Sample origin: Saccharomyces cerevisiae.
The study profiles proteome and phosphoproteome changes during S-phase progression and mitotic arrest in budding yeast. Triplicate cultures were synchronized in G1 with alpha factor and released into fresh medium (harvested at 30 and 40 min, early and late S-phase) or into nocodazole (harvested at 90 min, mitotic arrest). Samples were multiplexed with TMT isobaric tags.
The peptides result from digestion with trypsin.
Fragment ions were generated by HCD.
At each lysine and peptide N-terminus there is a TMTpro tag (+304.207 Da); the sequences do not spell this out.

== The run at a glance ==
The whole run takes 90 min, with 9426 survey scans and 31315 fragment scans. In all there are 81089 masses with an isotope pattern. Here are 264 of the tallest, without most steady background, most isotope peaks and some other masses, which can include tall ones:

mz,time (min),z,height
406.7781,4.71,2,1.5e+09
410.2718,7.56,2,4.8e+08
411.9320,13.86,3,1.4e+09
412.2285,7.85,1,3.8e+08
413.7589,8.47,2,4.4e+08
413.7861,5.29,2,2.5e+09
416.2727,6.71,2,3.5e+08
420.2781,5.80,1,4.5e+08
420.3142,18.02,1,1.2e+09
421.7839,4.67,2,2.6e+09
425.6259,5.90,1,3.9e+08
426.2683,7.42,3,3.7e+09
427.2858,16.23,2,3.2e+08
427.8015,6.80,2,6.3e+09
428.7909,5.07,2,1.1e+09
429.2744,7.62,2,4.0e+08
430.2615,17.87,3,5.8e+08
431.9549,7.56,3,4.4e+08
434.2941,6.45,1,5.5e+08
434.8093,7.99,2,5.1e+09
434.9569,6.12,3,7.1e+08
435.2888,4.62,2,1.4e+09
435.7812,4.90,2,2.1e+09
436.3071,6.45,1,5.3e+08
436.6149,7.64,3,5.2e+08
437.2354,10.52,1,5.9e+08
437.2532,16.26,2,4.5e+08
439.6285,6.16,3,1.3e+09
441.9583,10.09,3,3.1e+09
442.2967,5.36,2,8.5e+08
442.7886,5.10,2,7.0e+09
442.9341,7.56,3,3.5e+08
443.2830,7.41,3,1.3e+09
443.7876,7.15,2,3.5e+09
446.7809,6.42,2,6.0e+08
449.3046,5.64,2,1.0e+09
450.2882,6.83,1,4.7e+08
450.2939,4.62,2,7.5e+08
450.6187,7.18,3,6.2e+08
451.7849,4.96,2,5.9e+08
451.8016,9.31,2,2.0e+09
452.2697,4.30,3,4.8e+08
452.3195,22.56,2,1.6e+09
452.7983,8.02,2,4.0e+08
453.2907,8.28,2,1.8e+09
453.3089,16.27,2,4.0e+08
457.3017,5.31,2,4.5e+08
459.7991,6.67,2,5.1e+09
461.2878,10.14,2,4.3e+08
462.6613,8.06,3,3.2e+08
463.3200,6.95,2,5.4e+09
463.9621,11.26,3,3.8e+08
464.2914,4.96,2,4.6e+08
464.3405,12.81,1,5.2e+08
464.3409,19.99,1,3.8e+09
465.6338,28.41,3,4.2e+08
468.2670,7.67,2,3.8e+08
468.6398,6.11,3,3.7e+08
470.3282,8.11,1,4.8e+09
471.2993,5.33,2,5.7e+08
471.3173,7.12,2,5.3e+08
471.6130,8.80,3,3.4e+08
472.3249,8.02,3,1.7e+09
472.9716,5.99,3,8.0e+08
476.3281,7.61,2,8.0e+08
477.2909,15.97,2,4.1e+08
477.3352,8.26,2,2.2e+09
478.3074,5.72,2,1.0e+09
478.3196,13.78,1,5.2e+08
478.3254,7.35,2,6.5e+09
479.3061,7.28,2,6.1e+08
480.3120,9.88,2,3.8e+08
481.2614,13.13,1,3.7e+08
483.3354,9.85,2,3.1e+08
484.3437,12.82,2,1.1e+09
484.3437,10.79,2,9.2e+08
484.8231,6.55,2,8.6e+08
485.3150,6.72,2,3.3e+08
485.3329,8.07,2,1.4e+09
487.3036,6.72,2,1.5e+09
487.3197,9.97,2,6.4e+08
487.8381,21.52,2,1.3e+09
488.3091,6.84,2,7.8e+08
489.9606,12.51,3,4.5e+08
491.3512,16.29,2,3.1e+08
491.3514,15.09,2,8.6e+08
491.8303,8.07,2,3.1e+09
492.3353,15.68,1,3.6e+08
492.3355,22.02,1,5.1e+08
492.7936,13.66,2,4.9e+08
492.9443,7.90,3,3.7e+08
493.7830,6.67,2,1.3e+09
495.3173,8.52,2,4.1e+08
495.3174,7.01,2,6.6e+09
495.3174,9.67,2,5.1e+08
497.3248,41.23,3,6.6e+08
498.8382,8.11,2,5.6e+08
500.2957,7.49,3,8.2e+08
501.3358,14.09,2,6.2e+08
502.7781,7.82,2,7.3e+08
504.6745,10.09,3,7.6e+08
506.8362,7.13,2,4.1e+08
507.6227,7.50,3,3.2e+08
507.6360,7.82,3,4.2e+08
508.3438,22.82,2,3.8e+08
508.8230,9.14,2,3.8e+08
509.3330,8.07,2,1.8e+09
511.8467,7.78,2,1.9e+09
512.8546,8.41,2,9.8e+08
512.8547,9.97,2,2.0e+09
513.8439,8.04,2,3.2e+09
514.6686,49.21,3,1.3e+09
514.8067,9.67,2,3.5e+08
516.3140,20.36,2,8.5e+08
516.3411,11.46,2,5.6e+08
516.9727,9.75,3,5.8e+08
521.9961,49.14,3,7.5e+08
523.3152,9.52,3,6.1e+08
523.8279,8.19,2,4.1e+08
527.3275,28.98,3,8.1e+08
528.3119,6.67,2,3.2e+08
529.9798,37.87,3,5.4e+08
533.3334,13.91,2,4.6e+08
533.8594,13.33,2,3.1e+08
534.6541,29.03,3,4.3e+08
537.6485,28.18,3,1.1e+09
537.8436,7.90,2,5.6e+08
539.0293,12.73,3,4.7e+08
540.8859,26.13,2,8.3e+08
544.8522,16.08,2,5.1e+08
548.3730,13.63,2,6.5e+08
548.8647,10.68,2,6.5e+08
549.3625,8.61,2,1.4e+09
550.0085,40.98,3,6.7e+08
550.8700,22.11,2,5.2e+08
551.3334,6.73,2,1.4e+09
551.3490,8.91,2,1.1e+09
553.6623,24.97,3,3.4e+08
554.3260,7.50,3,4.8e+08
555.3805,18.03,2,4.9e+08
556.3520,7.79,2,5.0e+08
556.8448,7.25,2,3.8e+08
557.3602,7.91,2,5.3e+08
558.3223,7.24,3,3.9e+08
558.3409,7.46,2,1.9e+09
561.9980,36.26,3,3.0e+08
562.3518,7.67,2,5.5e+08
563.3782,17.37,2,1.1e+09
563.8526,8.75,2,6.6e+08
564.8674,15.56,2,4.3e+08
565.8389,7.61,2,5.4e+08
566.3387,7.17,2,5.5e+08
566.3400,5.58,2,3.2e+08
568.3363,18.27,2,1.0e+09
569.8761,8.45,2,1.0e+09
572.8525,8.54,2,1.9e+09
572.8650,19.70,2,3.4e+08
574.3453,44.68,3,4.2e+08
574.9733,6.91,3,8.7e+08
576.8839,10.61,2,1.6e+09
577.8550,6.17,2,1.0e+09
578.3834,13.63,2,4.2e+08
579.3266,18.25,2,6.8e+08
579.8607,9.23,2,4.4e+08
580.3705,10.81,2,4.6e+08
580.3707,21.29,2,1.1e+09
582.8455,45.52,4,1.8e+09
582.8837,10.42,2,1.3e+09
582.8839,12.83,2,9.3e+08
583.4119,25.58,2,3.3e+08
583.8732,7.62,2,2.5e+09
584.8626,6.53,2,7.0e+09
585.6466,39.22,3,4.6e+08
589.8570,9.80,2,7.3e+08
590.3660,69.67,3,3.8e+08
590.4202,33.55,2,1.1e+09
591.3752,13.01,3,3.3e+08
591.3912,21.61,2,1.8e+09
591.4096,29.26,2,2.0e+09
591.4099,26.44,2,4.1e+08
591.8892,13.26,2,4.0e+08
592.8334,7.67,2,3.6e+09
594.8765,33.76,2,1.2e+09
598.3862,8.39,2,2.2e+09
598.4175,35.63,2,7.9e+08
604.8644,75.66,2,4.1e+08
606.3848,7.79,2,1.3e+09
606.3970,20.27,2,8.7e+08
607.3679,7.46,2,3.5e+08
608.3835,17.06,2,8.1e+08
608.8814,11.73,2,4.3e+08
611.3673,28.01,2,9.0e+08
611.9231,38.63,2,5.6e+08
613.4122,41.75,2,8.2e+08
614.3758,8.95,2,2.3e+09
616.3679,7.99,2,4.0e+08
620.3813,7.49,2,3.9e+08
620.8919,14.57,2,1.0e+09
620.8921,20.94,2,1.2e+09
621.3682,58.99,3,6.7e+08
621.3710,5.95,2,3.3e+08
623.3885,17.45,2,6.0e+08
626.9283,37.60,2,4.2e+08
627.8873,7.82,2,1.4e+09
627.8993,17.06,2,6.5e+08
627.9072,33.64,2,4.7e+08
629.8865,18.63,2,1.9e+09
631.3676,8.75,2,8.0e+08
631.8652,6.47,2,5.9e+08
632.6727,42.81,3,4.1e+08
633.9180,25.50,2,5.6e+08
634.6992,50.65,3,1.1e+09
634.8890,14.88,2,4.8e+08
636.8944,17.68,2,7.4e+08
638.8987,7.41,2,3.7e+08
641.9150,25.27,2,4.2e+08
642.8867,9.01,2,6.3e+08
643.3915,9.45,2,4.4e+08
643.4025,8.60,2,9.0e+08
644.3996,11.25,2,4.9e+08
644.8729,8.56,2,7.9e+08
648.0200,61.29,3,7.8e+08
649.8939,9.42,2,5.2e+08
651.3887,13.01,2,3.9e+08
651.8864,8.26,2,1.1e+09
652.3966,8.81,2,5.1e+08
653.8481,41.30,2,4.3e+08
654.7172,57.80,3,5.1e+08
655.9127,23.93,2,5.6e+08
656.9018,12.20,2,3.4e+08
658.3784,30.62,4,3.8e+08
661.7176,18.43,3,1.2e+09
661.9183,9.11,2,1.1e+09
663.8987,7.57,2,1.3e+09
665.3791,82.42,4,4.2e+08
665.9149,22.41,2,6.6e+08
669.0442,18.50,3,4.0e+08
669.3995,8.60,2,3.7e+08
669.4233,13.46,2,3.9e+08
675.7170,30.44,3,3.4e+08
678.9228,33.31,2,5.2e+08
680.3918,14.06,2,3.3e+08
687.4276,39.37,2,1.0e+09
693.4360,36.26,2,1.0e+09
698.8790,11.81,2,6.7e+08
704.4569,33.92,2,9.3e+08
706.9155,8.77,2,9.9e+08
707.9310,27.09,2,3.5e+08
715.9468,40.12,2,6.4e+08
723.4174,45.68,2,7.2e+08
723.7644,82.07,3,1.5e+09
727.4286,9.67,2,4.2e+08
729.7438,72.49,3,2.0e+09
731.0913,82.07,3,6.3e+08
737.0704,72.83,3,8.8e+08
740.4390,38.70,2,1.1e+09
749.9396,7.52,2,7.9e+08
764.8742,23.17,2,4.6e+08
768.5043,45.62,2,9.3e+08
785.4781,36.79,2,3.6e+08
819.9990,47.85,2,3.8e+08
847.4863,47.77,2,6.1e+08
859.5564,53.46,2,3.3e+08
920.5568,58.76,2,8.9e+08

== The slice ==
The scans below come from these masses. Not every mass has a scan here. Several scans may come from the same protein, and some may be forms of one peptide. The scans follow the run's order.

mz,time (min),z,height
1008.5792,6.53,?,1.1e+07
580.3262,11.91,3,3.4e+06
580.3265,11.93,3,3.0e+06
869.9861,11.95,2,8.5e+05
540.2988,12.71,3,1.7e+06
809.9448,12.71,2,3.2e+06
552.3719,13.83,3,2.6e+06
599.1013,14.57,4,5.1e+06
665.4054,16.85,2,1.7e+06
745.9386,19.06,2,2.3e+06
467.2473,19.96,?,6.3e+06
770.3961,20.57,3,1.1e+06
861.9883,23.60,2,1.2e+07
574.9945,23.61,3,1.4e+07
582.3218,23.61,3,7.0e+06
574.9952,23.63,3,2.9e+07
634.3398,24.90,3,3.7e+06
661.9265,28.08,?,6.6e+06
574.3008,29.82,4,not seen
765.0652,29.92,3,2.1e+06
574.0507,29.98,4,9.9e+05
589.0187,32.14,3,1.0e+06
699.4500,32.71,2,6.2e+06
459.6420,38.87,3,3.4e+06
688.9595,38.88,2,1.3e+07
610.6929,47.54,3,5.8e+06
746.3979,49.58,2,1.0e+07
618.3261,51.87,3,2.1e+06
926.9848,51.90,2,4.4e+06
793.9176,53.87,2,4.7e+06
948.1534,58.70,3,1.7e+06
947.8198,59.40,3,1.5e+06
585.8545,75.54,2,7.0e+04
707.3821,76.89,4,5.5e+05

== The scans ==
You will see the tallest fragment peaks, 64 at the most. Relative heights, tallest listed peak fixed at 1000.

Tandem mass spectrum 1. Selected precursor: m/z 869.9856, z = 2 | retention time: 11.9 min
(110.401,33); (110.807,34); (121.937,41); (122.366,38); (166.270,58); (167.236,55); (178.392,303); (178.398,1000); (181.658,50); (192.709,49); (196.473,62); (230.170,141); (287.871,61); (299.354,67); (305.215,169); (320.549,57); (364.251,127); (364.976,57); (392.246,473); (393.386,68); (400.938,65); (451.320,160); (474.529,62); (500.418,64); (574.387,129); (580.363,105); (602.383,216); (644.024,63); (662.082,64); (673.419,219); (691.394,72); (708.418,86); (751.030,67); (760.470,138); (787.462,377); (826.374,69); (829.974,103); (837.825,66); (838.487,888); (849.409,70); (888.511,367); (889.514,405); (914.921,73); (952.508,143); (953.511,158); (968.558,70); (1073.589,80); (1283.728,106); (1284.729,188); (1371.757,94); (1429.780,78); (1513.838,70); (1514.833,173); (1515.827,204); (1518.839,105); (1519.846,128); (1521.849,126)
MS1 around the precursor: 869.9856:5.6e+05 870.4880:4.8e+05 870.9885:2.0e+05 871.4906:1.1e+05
Best hit: SPLANPM(ox)QEK [0.99]
Assigned peaks: intact tag at 305.215, a1 at 364.251, b1 at 392.246, y1 at 451.320, a3 at 574.387, y2 at 580.363, b3 at 602.383, b4 at 673.419, y3-NH3 at 691.394, y3 at 708.418, b5 at 787.462, y5-CH4SO at 888.511, y5-CH4SO iso1 at 889.514, y5 at 952.508, y5 iso1 at 953.511, y7-CH4SO at 1073.589, y9-CH4SO at 1283.728

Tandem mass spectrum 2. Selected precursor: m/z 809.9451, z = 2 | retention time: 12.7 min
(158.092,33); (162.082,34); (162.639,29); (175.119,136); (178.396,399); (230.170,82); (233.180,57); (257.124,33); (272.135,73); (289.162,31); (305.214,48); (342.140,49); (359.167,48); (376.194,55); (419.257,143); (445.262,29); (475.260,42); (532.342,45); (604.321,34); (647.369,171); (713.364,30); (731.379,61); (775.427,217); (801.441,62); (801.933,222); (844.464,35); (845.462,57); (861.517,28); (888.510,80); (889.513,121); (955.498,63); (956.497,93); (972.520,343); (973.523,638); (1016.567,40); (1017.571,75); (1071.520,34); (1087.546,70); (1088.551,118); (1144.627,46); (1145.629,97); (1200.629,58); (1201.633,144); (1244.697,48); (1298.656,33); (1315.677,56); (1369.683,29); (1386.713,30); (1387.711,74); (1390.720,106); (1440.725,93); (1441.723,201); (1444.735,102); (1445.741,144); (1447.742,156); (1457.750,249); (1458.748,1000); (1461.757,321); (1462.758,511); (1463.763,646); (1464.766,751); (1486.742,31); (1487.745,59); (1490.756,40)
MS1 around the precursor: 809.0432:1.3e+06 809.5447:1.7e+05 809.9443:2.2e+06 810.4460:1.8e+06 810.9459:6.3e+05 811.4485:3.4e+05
Best hit: NLDQIQQVSNR [0.99]
Assigned peaks: y1-NH3 at 158.092, y1 at 175.119, y2-NH3 at 272.135, y2 at 289.162, intact tag at 305.214, y3-NH3 at 359.167, y3 at 376.194, b1 at 419.257, y4 at 475.260, b2 at 532.342, b3 at 647.369, y6-H2O at 713.364, y6 at 731.379, b4 at 775.427, y7 at 844.464, b5 at 888.510, y8-NH3 at 955.498, y8 at 972.520, b6 at 1016.567, y9 at 1087.546, b7 at 1144.627, y10 at 1200.629

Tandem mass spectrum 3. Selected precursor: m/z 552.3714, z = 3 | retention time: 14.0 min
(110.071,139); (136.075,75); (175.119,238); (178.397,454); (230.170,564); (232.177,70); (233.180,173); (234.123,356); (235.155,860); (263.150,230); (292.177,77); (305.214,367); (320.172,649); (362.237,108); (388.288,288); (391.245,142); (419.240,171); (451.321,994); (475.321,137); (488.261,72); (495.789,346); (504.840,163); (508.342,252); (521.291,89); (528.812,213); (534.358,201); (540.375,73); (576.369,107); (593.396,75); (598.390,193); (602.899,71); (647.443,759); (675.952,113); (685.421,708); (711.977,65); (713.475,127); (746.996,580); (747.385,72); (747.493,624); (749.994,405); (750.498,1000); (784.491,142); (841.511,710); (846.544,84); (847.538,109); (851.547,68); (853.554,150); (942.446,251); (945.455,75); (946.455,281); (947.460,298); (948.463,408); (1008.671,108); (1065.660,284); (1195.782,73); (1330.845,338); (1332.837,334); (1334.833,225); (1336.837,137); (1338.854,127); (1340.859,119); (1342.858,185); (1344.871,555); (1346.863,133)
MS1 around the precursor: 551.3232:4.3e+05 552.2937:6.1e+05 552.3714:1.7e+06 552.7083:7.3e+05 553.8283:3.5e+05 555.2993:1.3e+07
Best hit: GITKPVK [0.70]
Assigned peaks: intact tag at 305.214, b1 at 362.237, y1 at 451.321, b2 at 475.321, b4++ at 504.840, y4++ at 540.375, b3 at 576.369, b6++ at 602.899, y3 at 647.443, b4 at 1008.671

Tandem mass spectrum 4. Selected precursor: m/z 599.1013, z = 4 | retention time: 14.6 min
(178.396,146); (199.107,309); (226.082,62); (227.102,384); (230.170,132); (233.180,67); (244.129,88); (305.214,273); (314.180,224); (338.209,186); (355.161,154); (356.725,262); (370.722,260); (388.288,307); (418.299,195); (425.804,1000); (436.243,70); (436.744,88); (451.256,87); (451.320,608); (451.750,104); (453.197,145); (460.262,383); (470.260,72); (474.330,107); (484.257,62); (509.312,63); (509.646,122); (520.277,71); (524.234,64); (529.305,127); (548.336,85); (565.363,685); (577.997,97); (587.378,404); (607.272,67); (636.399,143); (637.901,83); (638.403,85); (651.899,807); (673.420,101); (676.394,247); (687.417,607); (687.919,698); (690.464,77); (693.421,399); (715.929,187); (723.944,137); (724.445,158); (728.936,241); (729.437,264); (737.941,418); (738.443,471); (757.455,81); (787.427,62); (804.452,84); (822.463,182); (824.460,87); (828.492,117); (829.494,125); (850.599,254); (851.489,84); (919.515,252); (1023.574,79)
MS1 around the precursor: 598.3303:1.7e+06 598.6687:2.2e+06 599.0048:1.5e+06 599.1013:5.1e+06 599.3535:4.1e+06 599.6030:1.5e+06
Best hit: IKPPEEATPEQNK [0.99]
Assigned peaks: internal TP at 199.107, internal PE at 227.102, intact tag at 305.214, internal PEQ at 355.161, b1 at 418.299, b2++ at 425.804, y5-H2O++ at 451.256, y1 at 451.320, y5-NH3++ at 451.750, internal PPEE at 453.197, y5++ at 460.262, b3++ at 474.330, internal PPEEA at 524.234, y2-NH3 at 548.336, y2 at 565.363, b5++ at 587.378, b6++ at 651.899, y3-NH3 at 676.394, b7++ at 687.417, b7++ iso1 at 687.919, y3 at 693.421, b8-H2O++ at 728.936, b8-H2O++ iso1 at 729.437, b8++ at 737.941, b8++ iso1 at 738.443, y4-H2O at 804.452, y4 at 822.463, b2 at 850.599, y5 at 919.515

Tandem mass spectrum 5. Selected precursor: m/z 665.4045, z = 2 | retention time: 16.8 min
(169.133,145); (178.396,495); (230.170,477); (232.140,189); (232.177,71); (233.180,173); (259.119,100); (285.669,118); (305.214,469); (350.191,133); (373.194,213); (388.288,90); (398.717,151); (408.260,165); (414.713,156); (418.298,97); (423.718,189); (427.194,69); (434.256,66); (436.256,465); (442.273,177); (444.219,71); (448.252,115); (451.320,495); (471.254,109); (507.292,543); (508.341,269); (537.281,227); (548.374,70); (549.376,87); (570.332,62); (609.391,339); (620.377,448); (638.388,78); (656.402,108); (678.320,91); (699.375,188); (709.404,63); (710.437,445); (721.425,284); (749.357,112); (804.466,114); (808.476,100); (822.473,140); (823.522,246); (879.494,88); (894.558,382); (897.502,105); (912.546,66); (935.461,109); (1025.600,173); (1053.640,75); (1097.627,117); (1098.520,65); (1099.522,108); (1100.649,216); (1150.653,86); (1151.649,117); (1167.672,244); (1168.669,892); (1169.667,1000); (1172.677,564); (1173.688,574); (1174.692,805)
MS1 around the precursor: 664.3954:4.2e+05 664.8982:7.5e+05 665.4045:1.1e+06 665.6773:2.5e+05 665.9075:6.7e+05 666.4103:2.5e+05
Best hit: MALTTGK [0.99]
Assigned peaks: intact tag at 305.214, a1 at 408.260, b1 at 436.256, y1 at 451.320, b2 at 507.292, y2 at 508.341, y3 at 609.391, b3 at 620.377, precursor-H2O++ at 656.402, y4 at 710.437, b4 at 721.425, b5-H2O at 804.466, b5 at 822.473, y5 at 823.522, b6 at 879.494, y6 at 894.558

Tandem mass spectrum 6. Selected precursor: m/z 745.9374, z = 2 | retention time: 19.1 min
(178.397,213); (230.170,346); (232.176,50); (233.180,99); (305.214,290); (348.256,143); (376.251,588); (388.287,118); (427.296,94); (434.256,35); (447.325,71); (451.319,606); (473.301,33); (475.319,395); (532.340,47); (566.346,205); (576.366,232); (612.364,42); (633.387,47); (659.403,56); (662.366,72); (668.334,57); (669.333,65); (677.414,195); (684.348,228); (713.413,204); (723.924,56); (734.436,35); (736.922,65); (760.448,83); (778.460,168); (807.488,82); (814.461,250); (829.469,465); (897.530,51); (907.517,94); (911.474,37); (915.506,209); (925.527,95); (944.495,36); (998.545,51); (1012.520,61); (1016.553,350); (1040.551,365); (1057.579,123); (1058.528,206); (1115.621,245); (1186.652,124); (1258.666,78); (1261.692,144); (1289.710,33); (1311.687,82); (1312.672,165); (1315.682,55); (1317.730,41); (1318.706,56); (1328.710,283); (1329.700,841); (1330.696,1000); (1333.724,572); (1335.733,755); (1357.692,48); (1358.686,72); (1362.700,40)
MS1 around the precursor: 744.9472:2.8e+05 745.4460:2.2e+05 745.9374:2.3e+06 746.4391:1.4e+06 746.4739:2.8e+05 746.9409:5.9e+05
Best hit: AVTTTFDK [0.99]
Assigned peaks: intact tag at 305.214, a1 at 348.256, b1 at 376.251, a2 at 447.325, y1 at 451.319, b2 at 475.319, y2 at 566.346, b3 at 576.366, b4-H2O at 659.403, b4 at 677.414, y3 at 713.413, b5-H2O at 760.448, b5 at 778.460, y4 at 814.461, a6 at 897.530, b6-H2O at 907.517, y5 at 915.506, b6 at 925.527, y6-H2O at 998.545, y6 at 1016.553, b7 at 1040.551, y7 at 1115.621

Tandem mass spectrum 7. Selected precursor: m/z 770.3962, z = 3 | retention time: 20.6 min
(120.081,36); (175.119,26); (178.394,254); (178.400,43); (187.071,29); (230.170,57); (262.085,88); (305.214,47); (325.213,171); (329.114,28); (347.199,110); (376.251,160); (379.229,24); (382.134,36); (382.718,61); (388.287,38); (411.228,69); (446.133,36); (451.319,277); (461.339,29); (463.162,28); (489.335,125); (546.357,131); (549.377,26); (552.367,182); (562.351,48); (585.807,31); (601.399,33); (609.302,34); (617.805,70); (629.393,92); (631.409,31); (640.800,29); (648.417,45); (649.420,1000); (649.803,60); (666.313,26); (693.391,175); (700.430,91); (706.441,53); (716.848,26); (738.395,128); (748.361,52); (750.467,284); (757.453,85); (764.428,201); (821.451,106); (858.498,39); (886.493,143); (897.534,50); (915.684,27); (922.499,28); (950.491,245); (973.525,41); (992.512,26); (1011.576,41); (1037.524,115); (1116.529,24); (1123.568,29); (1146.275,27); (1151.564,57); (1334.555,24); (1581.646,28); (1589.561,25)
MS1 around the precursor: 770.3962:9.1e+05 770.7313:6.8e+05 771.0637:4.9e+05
Best hit: ALGM(ox)AGESNM(ox)NFTPTK [0.99]
Assigned peaks: imm F at 120.081, internal GE at 187.071, internal NM(ox) at 262.085, intact tag at 305.214, y3++ at 325.213, b1 at 376.251, y1 at 451.319, a2 at 461.339, internal SNM(ox)N at 463.162, b2 at 489.335, b3 at 546.357, y2 at 552.367, b4-CH4SO at 629.393, y3-H2O at 631.409, y3 at 649.420, b4 at 693.391, b5-CH4SO at 700.430, y4 at 750.467, b6-CH4SO at 757.453, b5 at 764.428, b6 at 821.451, b7-CH4SO at 886.493, y5 at 897.534, a7 at 922.499, b7 at 950.491, b8-CH4SO at 973.525, y6 at 1011.576, b8 at 1037.524, a9 at 1123.568, b9 at 1151.564

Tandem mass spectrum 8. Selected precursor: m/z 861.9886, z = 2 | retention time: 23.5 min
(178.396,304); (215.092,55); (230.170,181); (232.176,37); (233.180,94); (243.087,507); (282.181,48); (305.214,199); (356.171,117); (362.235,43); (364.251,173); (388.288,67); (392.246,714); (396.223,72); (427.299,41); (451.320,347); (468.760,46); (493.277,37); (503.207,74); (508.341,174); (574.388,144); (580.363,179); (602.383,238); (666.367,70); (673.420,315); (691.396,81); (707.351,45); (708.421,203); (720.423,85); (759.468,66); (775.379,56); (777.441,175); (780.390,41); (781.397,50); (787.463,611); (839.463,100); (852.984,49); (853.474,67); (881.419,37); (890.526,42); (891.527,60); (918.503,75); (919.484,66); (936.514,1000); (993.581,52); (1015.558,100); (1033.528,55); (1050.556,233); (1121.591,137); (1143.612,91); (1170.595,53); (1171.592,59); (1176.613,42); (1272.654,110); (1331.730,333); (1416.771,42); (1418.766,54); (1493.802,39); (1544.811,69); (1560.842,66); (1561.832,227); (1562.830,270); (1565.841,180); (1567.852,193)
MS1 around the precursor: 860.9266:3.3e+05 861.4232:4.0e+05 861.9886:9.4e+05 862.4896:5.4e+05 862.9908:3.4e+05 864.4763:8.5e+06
Against scan 1, this peptide measures about 15.99 Da lighter. Recurring here: that scan's b1, b3, b4, b5, y1, y2 and y3. Shifted by that mass: that scan's y5 to 936.514.
Best hit: SPLANPMQEK [0.99]
Assigned peaks: internal PLA at 282.181, intact tag at 305.214, a1 at 364.251, b1 at 392.246, internal PLAN at 396.223, y1 at 451.320, y5++ at 468.760, internal PLANP at 493.277, a3 at 574.388, y2 at 580.363, b3 at 602.383, y9++ at 666.367, b4 at 673.420, y3-NH3 at 691.396, y3 at 708.421, a5 at 759.468, b5 at 787.463, y4 at 839.463, precursor-H2O++ at 852.984, precursor-NH3++ at 853.474, y5-H2O at 918.503, y5-NH3 at 919.484, y5 at 936.514, b7 at 1015.558, y6-NH3 at 1033.528, y6 at 1050.556, y7 at 1121.591, b8 at 1143.612, b9 at 1272.654, y9 at 1331.730

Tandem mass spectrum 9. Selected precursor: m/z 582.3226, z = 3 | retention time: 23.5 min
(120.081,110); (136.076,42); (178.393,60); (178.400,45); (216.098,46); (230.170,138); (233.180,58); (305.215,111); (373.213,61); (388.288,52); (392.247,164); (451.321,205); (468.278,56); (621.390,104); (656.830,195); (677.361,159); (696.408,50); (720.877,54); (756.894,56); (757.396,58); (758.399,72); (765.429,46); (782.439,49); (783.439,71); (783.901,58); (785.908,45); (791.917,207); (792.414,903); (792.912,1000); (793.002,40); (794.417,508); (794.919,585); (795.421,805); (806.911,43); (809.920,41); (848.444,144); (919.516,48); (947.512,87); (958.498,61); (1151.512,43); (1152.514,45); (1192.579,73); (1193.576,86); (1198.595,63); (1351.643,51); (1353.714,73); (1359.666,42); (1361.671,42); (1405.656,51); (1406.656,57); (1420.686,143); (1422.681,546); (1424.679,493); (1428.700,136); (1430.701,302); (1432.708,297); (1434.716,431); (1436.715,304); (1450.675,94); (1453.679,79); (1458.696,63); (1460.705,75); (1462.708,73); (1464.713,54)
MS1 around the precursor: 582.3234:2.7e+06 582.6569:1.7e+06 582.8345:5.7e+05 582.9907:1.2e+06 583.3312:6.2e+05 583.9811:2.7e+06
Best hit: unknown

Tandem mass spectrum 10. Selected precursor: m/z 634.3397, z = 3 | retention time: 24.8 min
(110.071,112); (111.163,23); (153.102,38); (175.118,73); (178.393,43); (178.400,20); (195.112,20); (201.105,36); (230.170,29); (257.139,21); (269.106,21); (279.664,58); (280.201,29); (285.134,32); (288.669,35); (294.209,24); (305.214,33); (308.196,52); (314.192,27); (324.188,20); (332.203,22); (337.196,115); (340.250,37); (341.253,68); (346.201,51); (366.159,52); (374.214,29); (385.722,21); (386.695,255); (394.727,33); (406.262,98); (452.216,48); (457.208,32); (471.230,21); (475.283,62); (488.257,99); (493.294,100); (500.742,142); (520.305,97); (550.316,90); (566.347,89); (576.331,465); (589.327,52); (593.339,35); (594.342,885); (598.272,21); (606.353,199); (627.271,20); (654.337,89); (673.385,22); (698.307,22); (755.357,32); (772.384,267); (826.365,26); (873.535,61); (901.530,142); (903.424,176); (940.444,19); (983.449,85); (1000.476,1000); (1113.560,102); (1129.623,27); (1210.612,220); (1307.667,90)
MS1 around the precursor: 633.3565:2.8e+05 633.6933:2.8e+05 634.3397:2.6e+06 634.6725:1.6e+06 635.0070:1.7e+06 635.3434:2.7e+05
Best hit: TSTPPLPMHFNAQR [0.99]
Assigned peaks: imm H at 110.071, y1 at 175.118, internal PP at 195.112, internal HF-CO at 257.139, internal MH at 269.106, internal HF at 285.134, intact tag at 305.214, internal PPL at 308.196, internal PMH at 366.159, y3 at 374.214, y6++ at 386.695, b1 at 406.262, y7++ at 452.216, y4-NH3 at 471.230, b2-H2O at 475.283, y4 at 488.257, b2 at 493.294, y8++ at 500.742, a3 at 566.347, b3-H2O at 576.331, b3 at 594.342, internal PMHFN at 627.271, y11++ at 654.337, b4-H2O at 673.385, internal PMHFNA at 698.307, y6-NH3 at 755.357, y6 at 772.384, a6 at 873.535, b6 at 901.530, y7 at 903.424, y8-NH3 at 983.449, y8 at 1000.476, y9 at 1113.560, b8 at 1129.623, y10 at 1210.612, y11 at 1307.667

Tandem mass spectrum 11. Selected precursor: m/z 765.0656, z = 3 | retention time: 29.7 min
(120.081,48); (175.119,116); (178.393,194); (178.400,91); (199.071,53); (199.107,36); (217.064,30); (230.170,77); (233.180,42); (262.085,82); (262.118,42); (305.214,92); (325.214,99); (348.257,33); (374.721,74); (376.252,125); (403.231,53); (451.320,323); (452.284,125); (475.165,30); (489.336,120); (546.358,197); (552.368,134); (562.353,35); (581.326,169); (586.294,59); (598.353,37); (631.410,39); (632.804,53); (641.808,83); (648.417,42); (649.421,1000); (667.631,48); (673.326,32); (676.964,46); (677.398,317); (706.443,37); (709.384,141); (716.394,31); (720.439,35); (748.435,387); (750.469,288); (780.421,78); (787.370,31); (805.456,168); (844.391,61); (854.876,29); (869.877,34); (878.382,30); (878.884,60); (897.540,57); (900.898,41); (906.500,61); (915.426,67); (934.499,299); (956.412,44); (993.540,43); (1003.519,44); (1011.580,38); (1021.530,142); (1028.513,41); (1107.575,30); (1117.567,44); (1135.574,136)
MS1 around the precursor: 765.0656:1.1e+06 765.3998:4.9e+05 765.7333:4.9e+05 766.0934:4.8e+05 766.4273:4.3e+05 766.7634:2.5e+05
Against scan 7, this peptide measures about 15.99 Da lighter. The peaks in common include scan 7's b3, y1, y2, y3, y3++, y4, y5 and y6. Shifted by that mass: that scan's b4 to 677.398, b5 to 748.435, b6 to 805.456, b7 to 934.499, b8 to 1021.530.
Best hit: ALGMAGESNM(ox)NFTPTK [0.99]
Assigned peaks: imm F at 120.081, internal TP at 199.107, internal NM(ox) at 262.085, internal NF at 262.118, intact tag at 305.214, y3++ at 325.214, a1 at 348.257, b1 at 376.252, y1 at 451.320, b2 at 489.336, b3 at 546.358, y2 at 552.368, y3-H2O at 631.410, y3 at 649.421, b4 at 677.398, a5 at 720.439, b5 at 748.435, y4 at 750.469, b6 at 805.456, y5 at 897.540, a7 at 906.500, b7 at 934.499, a8 at 993.540, b8-H2O at 1003.519, y6 at 1011.580, b8 at 1021.530, a9 at 1107.575, b9-H2O at 1117.567, b9 at 1135.574

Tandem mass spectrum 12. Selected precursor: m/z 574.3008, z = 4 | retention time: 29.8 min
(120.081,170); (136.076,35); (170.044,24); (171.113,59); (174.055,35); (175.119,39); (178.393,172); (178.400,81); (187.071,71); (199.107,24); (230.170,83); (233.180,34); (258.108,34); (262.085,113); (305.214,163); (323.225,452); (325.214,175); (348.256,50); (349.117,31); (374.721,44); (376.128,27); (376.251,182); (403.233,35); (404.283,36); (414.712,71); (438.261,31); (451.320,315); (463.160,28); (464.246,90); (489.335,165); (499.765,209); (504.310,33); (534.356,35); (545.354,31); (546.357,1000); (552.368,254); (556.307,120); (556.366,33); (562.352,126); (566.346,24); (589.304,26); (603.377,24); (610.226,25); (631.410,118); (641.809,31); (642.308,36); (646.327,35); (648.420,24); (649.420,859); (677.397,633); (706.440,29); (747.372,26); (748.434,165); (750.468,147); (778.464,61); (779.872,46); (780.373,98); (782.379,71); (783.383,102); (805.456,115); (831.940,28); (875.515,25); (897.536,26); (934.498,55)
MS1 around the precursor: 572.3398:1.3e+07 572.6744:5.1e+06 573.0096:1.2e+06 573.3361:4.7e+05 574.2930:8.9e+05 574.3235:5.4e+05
Best hit: ALGMAGESNM(ox)NFTPTK at M+1 [0.99]
Assigned peaks: imm F at 120.081, internal LG at 171.113, internal GE at 187.071, internal TP at 199.107, internal AGE at 258.108, internal NM(ox) at 262.085, intact tag at 305.214, y3++ at 325.214, a1 at 348.256, internal SNM(ox) at 349.117, internal NM(ox)N at 376.128, b1 at 376.251, y1 at 451.320, internal SNM(ox)N at 463.160, b2 at 489.335, y2-H2O at 534.356, b3 at 546.357, y2 at 552.368, y3-H2O at 631.410, y3 at 649.420, b4 at 677.397, b5 at 748.434, y4 at 750.468, b6 at 805.456, y5 at 897.536, b7 at 934.498

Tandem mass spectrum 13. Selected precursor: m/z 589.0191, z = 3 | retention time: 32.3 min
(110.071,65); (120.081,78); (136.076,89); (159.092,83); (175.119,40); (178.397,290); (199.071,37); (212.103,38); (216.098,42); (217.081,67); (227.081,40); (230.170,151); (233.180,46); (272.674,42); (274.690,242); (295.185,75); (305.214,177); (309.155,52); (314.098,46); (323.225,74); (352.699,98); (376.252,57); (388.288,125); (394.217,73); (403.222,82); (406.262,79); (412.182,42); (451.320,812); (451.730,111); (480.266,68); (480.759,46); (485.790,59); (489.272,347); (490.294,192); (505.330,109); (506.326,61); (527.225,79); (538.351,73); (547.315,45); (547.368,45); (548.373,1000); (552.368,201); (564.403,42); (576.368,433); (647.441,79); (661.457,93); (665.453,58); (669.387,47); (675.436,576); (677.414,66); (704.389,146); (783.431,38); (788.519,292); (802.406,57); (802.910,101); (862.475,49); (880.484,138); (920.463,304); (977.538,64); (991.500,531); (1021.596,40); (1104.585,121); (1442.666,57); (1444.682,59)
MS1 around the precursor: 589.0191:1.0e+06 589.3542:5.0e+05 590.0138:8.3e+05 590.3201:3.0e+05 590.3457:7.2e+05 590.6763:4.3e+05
Best hit: ANVDTDAIIPK [0.99]
Assigned peaks: y2++ at 274.690, intact tag at 305.214, b1 at 376.252, y1 at 451.320, b2 at 490.294, y2 at 548.373, y3 at 661.457, b4 at 704.389, b6 at 920.463, b7 at 991.500, b8 at 1104.585

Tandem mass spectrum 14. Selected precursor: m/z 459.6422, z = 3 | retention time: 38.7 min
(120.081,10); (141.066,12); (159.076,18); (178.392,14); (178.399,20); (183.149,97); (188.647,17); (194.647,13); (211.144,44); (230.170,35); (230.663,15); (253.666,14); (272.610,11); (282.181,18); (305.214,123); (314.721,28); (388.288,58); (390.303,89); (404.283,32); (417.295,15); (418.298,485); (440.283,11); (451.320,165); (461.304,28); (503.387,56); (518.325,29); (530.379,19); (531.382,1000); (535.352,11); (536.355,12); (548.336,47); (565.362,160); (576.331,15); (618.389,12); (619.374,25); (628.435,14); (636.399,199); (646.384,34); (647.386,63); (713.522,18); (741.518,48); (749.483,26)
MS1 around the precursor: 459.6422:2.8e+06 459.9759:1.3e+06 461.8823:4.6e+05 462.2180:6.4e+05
Best hit: LIPIANK [0.99]
Assigned peaks: internal IP-CO at 183.149, internal IP at 211.144, internal PIA at 282.181, intact tag at 305.214, a1 at 390.303, b1 at 418.298, y1 at 451.320, a2 at 503.387, b2 at 531.382, y2-NH3 at 548.336, y2 at 565.362, y3-H2O at 618.389, y3-NH3 at 619.374, b3 at 628.435, y3 at 636.399, a4 at 713.522, b4 at 741.518, y4 at 749.483

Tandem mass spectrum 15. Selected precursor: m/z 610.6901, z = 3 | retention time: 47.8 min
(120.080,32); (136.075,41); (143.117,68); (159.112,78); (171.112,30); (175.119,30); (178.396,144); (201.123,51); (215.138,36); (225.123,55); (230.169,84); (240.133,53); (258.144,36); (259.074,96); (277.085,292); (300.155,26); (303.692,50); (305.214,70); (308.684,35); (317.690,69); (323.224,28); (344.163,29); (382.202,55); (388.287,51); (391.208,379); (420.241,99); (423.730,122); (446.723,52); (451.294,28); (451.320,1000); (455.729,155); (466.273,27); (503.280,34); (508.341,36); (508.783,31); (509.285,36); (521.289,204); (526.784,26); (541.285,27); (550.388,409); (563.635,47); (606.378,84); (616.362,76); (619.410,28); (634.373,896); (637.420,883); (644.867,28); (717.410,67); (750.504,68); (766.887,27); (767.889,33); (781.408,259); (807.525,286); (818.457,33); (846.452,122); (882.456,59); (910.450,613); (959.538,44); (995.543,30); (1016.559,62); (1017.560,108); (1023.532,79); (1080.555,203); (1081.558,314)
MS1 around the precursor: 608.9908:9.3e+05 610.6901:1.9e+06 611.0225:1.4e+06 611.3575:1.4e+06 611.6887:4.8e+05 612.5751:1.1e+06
Best hit: DTLM(ox)ELGISVK [0.99]
Assigned peaks: internal LG-CO at 143.117, internal LG at 171.112, internal IS at 201.123, internal TL at 215.138, internal GIS-H2O at 240.133, internal GIS at 258.144, internal M(ox)E-H2O at 259.074, internal M(ox)E at 277.085, internal ELG at 300.155, intact tag at 305.214, b1 at 420.241, y1 at 451.320, b2-H2O at 503.280, b2 at 521.289, y2 at 550.388, a3 at 606.378, b3-H2O at 616.362, y3-H2O at 619.410, b3 at 634.373, y3 at 637.420, b4-CH4SO at 717.410, y4 at 750.504, b4 at 781.408, y5 at 807.525, b5-CH4SO at 846.452, a5 at 882.456, b5 at 910.450, b6-CH4SO at 959.538, a6 at 995.543, b7-CH4SO at 1016.559, b6 at 1023.532, b7 at 1080.555

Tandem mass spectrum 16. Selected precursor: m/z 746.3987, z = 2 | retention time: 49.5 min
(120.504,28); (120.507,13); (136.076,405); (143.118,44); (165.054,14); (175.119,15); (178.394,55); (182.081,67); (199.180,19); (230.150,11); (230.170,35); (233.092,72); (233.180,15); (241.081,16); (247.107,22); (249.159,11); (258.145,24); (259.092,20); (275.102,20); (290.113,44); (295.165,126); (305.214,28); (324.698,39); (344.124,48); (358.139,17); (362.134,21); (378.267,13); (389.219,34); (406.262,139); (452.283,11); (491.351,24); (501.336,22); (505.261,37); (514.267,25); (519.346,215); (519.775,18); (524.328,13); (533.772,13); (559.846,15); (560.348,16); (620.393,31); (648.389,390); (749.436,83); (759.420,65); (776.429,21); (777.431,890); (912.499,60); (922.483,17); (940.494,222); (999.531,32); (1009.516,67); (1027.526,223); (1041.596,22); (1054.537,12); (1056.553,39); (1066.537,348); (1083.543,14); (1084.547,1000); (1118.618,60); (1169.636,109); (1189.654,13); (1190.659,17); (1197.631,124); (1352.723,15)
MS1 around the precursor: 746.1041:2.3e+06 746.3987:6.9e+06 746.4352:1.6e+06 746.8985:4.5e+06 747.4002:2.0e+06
Best hit: TLEEYSGIIY [0.99]
Assigned peaks: imm Y at 136.076, y1 at 182.081, internal EE-H2O at 241.081, internal SGI at 258.145, internal EE at 259.092, y2 at 295.165, intact tag at 305.214, a1 at 378.267, b1 at 406.262, a2 at 491.351, b2-H2O at 501.336, b2 at 519.346, a3 at 620.393, b3 at 648.389, a4 at 749.436, b4-H2O at 759.420, b4 at 777.431, a5 at 912.499, b5-H2O at 922.483, b5 at 940.494, a6 at 999.531, b6-H2O at 1009.516, b6 at 1027.526, a7 at 1056.553, b7-H2O at 1066.537, b7 at 1084.547, a8 at 1169.636, b8 at 1197.631

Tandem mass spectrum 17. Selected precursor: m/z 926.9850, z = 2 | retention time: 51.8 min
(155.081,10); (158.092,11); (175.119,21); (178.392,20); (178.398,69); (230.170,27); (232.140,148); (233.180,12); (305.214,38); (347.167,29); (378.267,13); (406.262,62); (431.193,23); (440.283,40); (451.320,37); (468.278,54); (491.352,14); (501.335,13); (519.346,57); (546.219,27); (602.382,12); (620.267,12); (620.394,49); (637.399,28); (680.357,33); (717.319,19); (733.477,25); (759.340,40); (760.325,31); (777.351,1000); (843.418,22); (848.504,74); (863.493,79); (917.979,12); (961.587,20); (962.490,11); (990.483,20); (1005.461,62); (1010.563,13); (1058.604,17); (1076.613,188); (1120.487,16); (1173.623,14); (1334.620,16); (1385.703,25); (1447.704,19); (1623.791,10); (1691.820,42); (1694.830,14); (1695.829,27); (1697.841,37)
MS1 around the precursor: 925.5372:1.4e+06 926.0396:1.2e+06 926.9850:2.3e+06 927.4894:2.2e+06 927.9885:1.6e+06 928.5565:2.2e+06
Best hit: TITIDLDPGFEDGR [0.99]
Assigned peaks: internal PG at 155.081, y1-NH3 at 158.092, y1 at 175.119, y2 at 232.140, intact tag at 305.214, y3 at 347.167, a1 at 378.267, b1 at 406.262, internal PGFE at 431.193, a2 at 491.352, b2-H2O at 501.335, b2 at 519.346, internal PGFED at 546.219, b3-H2O at 602.382, b3 at 620.394, b4 at 733.477, y7-H2O at 759.340, y7-NH3 at 760.325, y7 at 777.351, b5 at 848.504, precursor-H2O++ at 917.979, b6 at 961.587, y9 at 1005.461, b7-H2O at 1058.604, b7 at 1076.613, y10 at 1120.487, y12 at 1334.620, y13 at 1447.704

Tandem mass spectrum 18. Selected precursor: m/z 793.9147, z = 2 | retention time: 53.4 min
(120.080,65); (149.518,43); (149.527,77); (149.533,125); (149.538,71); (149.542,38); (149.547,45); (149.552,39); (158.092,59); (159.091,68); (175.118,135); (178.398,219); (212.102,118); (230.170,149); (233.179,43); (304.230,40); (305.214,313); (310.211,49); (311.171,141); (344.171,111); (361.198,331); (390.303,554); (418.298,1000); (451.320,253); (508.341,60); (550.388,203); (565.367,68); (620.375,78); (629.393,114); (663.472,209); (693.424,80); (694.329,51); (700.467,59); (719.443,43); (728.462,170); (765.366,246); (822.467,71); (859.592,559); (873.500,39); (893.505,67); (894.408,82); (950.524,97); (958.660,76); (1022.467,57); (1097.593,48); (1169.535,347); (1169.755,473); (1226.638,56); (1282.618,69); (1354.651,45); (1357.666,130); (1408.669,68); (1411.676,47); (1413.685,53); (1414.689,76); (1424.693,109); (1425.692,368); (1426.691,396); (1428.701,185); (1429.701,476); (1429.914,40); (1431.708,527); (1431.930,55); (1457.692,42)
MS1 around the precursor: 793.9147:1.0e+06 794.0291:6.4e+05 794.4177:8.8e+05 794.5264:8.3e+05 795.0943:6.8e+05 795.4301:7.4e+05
Best hit: IFQEAGFEWR [0.99]
Assigned peaks: imm F at 120.080, y1-NH3 at 158.092, imm W at 159.091, y1 at 175.118, intact tag at 305.214, y2-NH3 at 344.171, y2 at 361.198, a1 at 390.303, b1 at 418.298, b2 at 565.367, b3 at 693.424, y5 at 694.329, y6 at 765.366, b4 at 822.467, b5 at 893.505, y7 at 894.408, b6 at 950.524, y8 at 1022.467, b7 at 1097.593, y9 at 1169.535, b8 at 1226.638

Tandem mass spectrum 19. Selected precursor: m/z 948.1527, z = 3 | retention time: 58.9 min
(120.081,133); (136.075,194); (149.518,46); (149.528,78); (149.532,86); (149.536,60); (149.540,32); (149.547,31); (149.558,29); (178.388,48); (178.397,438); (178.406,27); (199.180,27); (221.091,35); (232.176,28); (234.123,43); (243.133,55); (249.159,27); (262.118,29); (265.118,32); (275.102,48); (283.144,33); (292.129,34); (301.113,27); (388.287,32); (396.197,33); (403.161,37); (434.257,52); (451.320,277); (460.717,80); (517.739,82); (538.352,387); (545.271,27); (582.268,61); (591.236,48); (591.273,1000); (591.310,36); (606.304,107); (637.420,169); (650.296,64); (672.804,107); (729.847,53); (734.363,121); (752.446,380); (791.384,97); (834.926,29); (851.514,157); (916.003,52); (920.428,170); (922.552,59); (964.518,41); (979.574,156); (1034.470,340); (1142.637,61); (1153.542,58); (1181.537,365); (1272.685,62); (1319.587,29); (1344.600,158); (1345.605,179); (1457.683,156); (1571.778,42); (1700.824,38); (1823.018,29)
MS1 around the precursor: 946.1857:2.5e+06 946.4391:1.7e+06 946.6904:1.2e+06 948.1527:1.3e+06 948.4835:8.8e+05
Best hit: EGDQGENFYLIEYGAVDVSK at M+1 [0.99]
Assigned peaks: imm F at 120.081, imm Y at 136.075, internal YG at 221.091, internal NF-CO at 234.123, internal IE at 243.133, internal NF at 262.118, internal YGA at 292.129, internal GDQ at 301.113, b1 at 434.257, y1 at 451.320, y2 at 538.352, b3 at 606.304, y3 at 637.420, b4 at 734.363, y4 at 752.446, b5 at 791.384, y5 at 851.514, b6 at 920.428, y6 at 922.552, y7 at 979.574, b7 at 1034.470, y8 at 1142.637, a8 at 1153.542, b8 at 1181.537, b9 at 1344.600, b9 iso1 at 1345.605, b10 at 1457.683

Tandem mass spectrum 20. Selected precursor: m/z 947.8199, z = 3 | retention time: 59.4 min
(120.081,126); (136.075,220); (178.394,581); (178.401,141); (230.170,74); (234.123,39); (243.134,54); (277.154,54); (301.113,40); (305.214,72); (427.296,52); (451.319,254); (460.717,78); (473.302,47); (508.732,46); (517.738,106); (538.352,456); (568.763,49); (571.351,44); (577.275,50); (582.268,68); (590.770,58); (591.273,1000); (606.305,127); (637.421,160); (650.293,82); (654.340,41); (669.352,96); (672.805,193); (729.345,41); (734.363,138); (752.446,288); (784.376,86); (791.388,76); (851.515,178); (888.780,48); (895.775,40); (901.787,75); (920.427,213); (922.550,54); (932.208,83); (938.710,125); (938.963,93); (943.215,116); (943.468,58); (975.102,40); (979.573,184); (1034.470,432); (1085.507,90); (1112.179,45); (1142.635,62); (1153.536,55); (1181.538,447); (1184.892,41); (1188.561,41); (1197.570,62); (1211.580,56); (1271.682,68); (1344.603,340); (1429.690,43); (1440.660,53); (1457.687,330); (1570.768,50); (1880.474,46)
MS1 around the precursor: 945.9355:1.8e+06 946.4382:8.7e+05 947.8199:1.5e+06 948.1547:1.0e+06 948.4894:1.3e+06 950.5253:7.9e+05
Best hit: EGDQGENFYLIEYGAVDVSK [0.99]
Assigned peaks: imm F at 120.081, imm Y at 136.075, internal IE at 243.134, internal YL at 277.154, internal GDQ at 301.113, intact tag at 305.214, y1 at 451.319, y2 at 538.352, b3 at 606.305, y3 at 637.421, b4 at 734.363, y4 at 752.446, b5 at 791.388, y5 at 851.515, b6 at 920.427, y6 at 922.550, y7 at 979.573, b7 at 1034.470, y8 at 1142.635, a8 at 1153.536, b8 at 1181.538, y9 at 1271.682, b9 at 1344.603, a10 at 1429.690, b10-NH3 at 1440.660, b10 at 1457.687, b11 at 1570.768

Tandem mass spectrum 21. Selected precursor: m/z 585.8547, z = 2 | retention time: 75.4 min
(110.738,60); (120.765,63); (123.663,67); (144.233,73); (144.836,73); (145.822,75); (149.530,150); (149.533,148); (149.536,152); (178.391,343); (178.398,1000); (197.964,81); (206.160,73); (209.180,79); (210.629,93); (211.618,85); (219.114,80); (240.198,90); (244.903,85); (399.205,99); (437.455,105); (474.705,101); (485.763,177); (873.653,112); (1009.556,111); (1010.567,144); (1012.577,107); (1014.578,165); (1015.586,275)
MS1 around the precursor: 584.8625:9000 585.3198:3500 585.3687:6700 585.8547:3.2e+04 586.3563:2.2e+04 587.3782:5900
Best hit: no confident match

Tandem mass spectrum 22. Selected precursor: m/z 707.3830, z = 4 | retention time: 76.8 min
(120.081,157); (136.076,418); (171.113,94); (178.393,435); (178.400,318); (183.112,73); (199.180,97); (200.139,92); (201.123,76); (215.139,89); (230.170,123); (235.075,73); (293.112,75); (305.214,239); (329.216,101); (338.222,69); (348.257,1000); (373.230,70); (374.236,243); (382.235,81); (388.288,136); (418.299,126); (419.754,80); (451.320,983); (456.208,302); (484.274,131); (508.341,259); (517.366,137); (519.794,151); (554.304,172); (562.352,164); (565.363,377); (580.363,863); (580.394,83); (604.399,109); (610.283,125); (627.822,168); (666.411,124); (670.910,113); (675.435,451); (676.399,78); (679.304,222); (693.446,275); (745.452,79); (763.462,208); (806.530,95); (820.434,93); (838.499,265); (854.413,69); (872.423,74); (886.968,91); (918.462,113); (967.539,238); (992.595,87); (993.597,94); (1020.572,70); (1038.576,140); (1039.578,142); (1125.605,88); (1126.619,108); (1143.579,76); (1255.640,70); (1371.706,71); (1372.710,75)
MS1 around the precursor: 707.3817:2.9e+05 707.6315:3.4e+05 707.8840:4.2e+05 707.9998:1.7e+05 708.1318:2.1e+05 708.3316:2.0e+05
Best hit: IVSAYEASM(ox)VYSNVGELIEK [0.99]
Assigned peaks: imm Y at 136.076, intact tag at 305.214, y3-H2O++ at 338.222, b1 at 418.299, y1 at 451.320, b2 at 517.366, y2-H2O at 562.352, y2 at 580.363, b3 at 604.399, b4 at 675.435, y3 at 693.446, y4 at 806.530, b5 at 838.499, b6 at 967.539, y6 at 992.595, y6 iso1 at 993.597, b7-H2O at 1020.572, b7 at 1038.576, b7 iso1 at 1039.578, b8 at 1125.605, b10 at 1371.706, b10 iso1 at 1372.710

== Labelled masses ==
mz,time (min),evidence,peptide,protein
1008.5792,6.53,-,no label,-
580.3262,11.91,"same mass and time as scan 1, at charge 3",SPLANPM(ox)QEK,SEC9
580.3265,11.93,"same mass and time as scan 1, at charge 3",SPLANPM(ox)QEK,SEC9
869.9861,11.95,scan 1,SPLANPM(ox)QEK,SEC9
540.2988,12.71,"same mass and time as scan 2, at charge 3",NLDQIQQVSNR,SEC9
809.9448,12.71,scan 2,NLDQIQQVSNR,SEC9
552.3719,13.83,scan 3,GITKPVK (uncertain),"NOP15, if the peptide is right"
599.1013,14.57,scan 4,IKPPEEATPEQNK,SEC9
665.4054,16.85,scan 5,MALTTGK,SEC9
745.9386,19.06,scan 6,AVTTTFDK,LEU1
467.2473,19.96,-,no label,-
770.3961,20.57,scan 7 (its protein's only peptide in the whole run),ALGM(ox)AGESNM(ox)NFTPTK,NAB2 (rests on one peptide)
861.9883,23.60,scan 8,SPLANPMQEK,SEC9
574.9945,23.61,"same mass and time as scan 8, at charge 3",SPLANPMQEK,SEC9
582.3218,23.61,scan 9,no label,-
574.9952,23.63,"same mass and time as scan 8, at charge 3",SPLANPMQEK,SEC9
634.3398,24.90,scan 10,TSTPPLPMHFNAQR,BCY1
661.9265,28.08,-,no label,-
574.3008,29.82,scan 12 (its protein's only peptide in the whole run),ALGMAGESNM(ox)NFTPTK at M+1,NAB2 (rests on one peptide)
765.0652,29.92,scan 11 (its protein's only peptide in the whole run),ALGMAGESNM(ox)NFTPTK,NAB2 (rests on one peptide)
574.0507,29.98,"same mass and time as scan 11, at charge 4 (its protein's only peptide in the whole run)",ALGMAGESNM(ox)NFTPTK,NAB2 (rests on one peptide)
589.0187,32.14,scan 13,ANVDTDAIIPK,LEU1
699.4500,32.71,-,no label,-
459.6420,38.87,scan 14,LIPIANK,LEU1
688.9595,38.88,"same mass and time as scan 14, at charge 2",LIPIANK,LEU1
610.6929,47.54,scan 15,DTLM(ox)ELGISVK,SEC9
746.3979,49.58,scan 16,TLEEYSGIIY,NOP15
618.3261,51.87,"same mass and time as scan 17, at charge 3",TITIDLDPGFEDGR,CBC2
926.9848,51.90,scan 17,TITIDLDPGFEDGR,CBC2
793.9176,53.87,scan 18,IFQEAGFEWR,LEU1
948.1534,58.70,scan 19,EGDQGENFYLIEYGAVDVSK at M+1,BCY1
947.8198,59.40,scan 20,EGDQGENFYLIEYGAVDVSK,BCY1
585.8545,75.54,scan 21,no label,-
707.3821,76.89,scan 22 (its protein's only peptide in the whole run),IVSAYEASM(ox)VYSNVGELIEK,RRP4 (rests on one peptide)

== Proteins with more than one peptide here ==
- Scans 1, 2, 4, 5, 8 and 15: 5 peptides of Protein transport protein SEC9 (SEC9, P40357). These scans cover residues 9-32, 220-229, 597-607 and 611-617 of its 651 residues.
- Scans 6, 13, 14 and 18: 4 peptides of 3-isopropylmalate dehydratase (LEU1, P07264). These scans cover residues 408-417, 561-571, 678-684 and 767-774 of its 779 residues.
- Scans 10, 19 and 20: 2 peptides of cAMP-dependent protein kinase regulatory subunit (BCY1, P07278). These scans cover residues 129-142 and 332-351 of its 416 residues.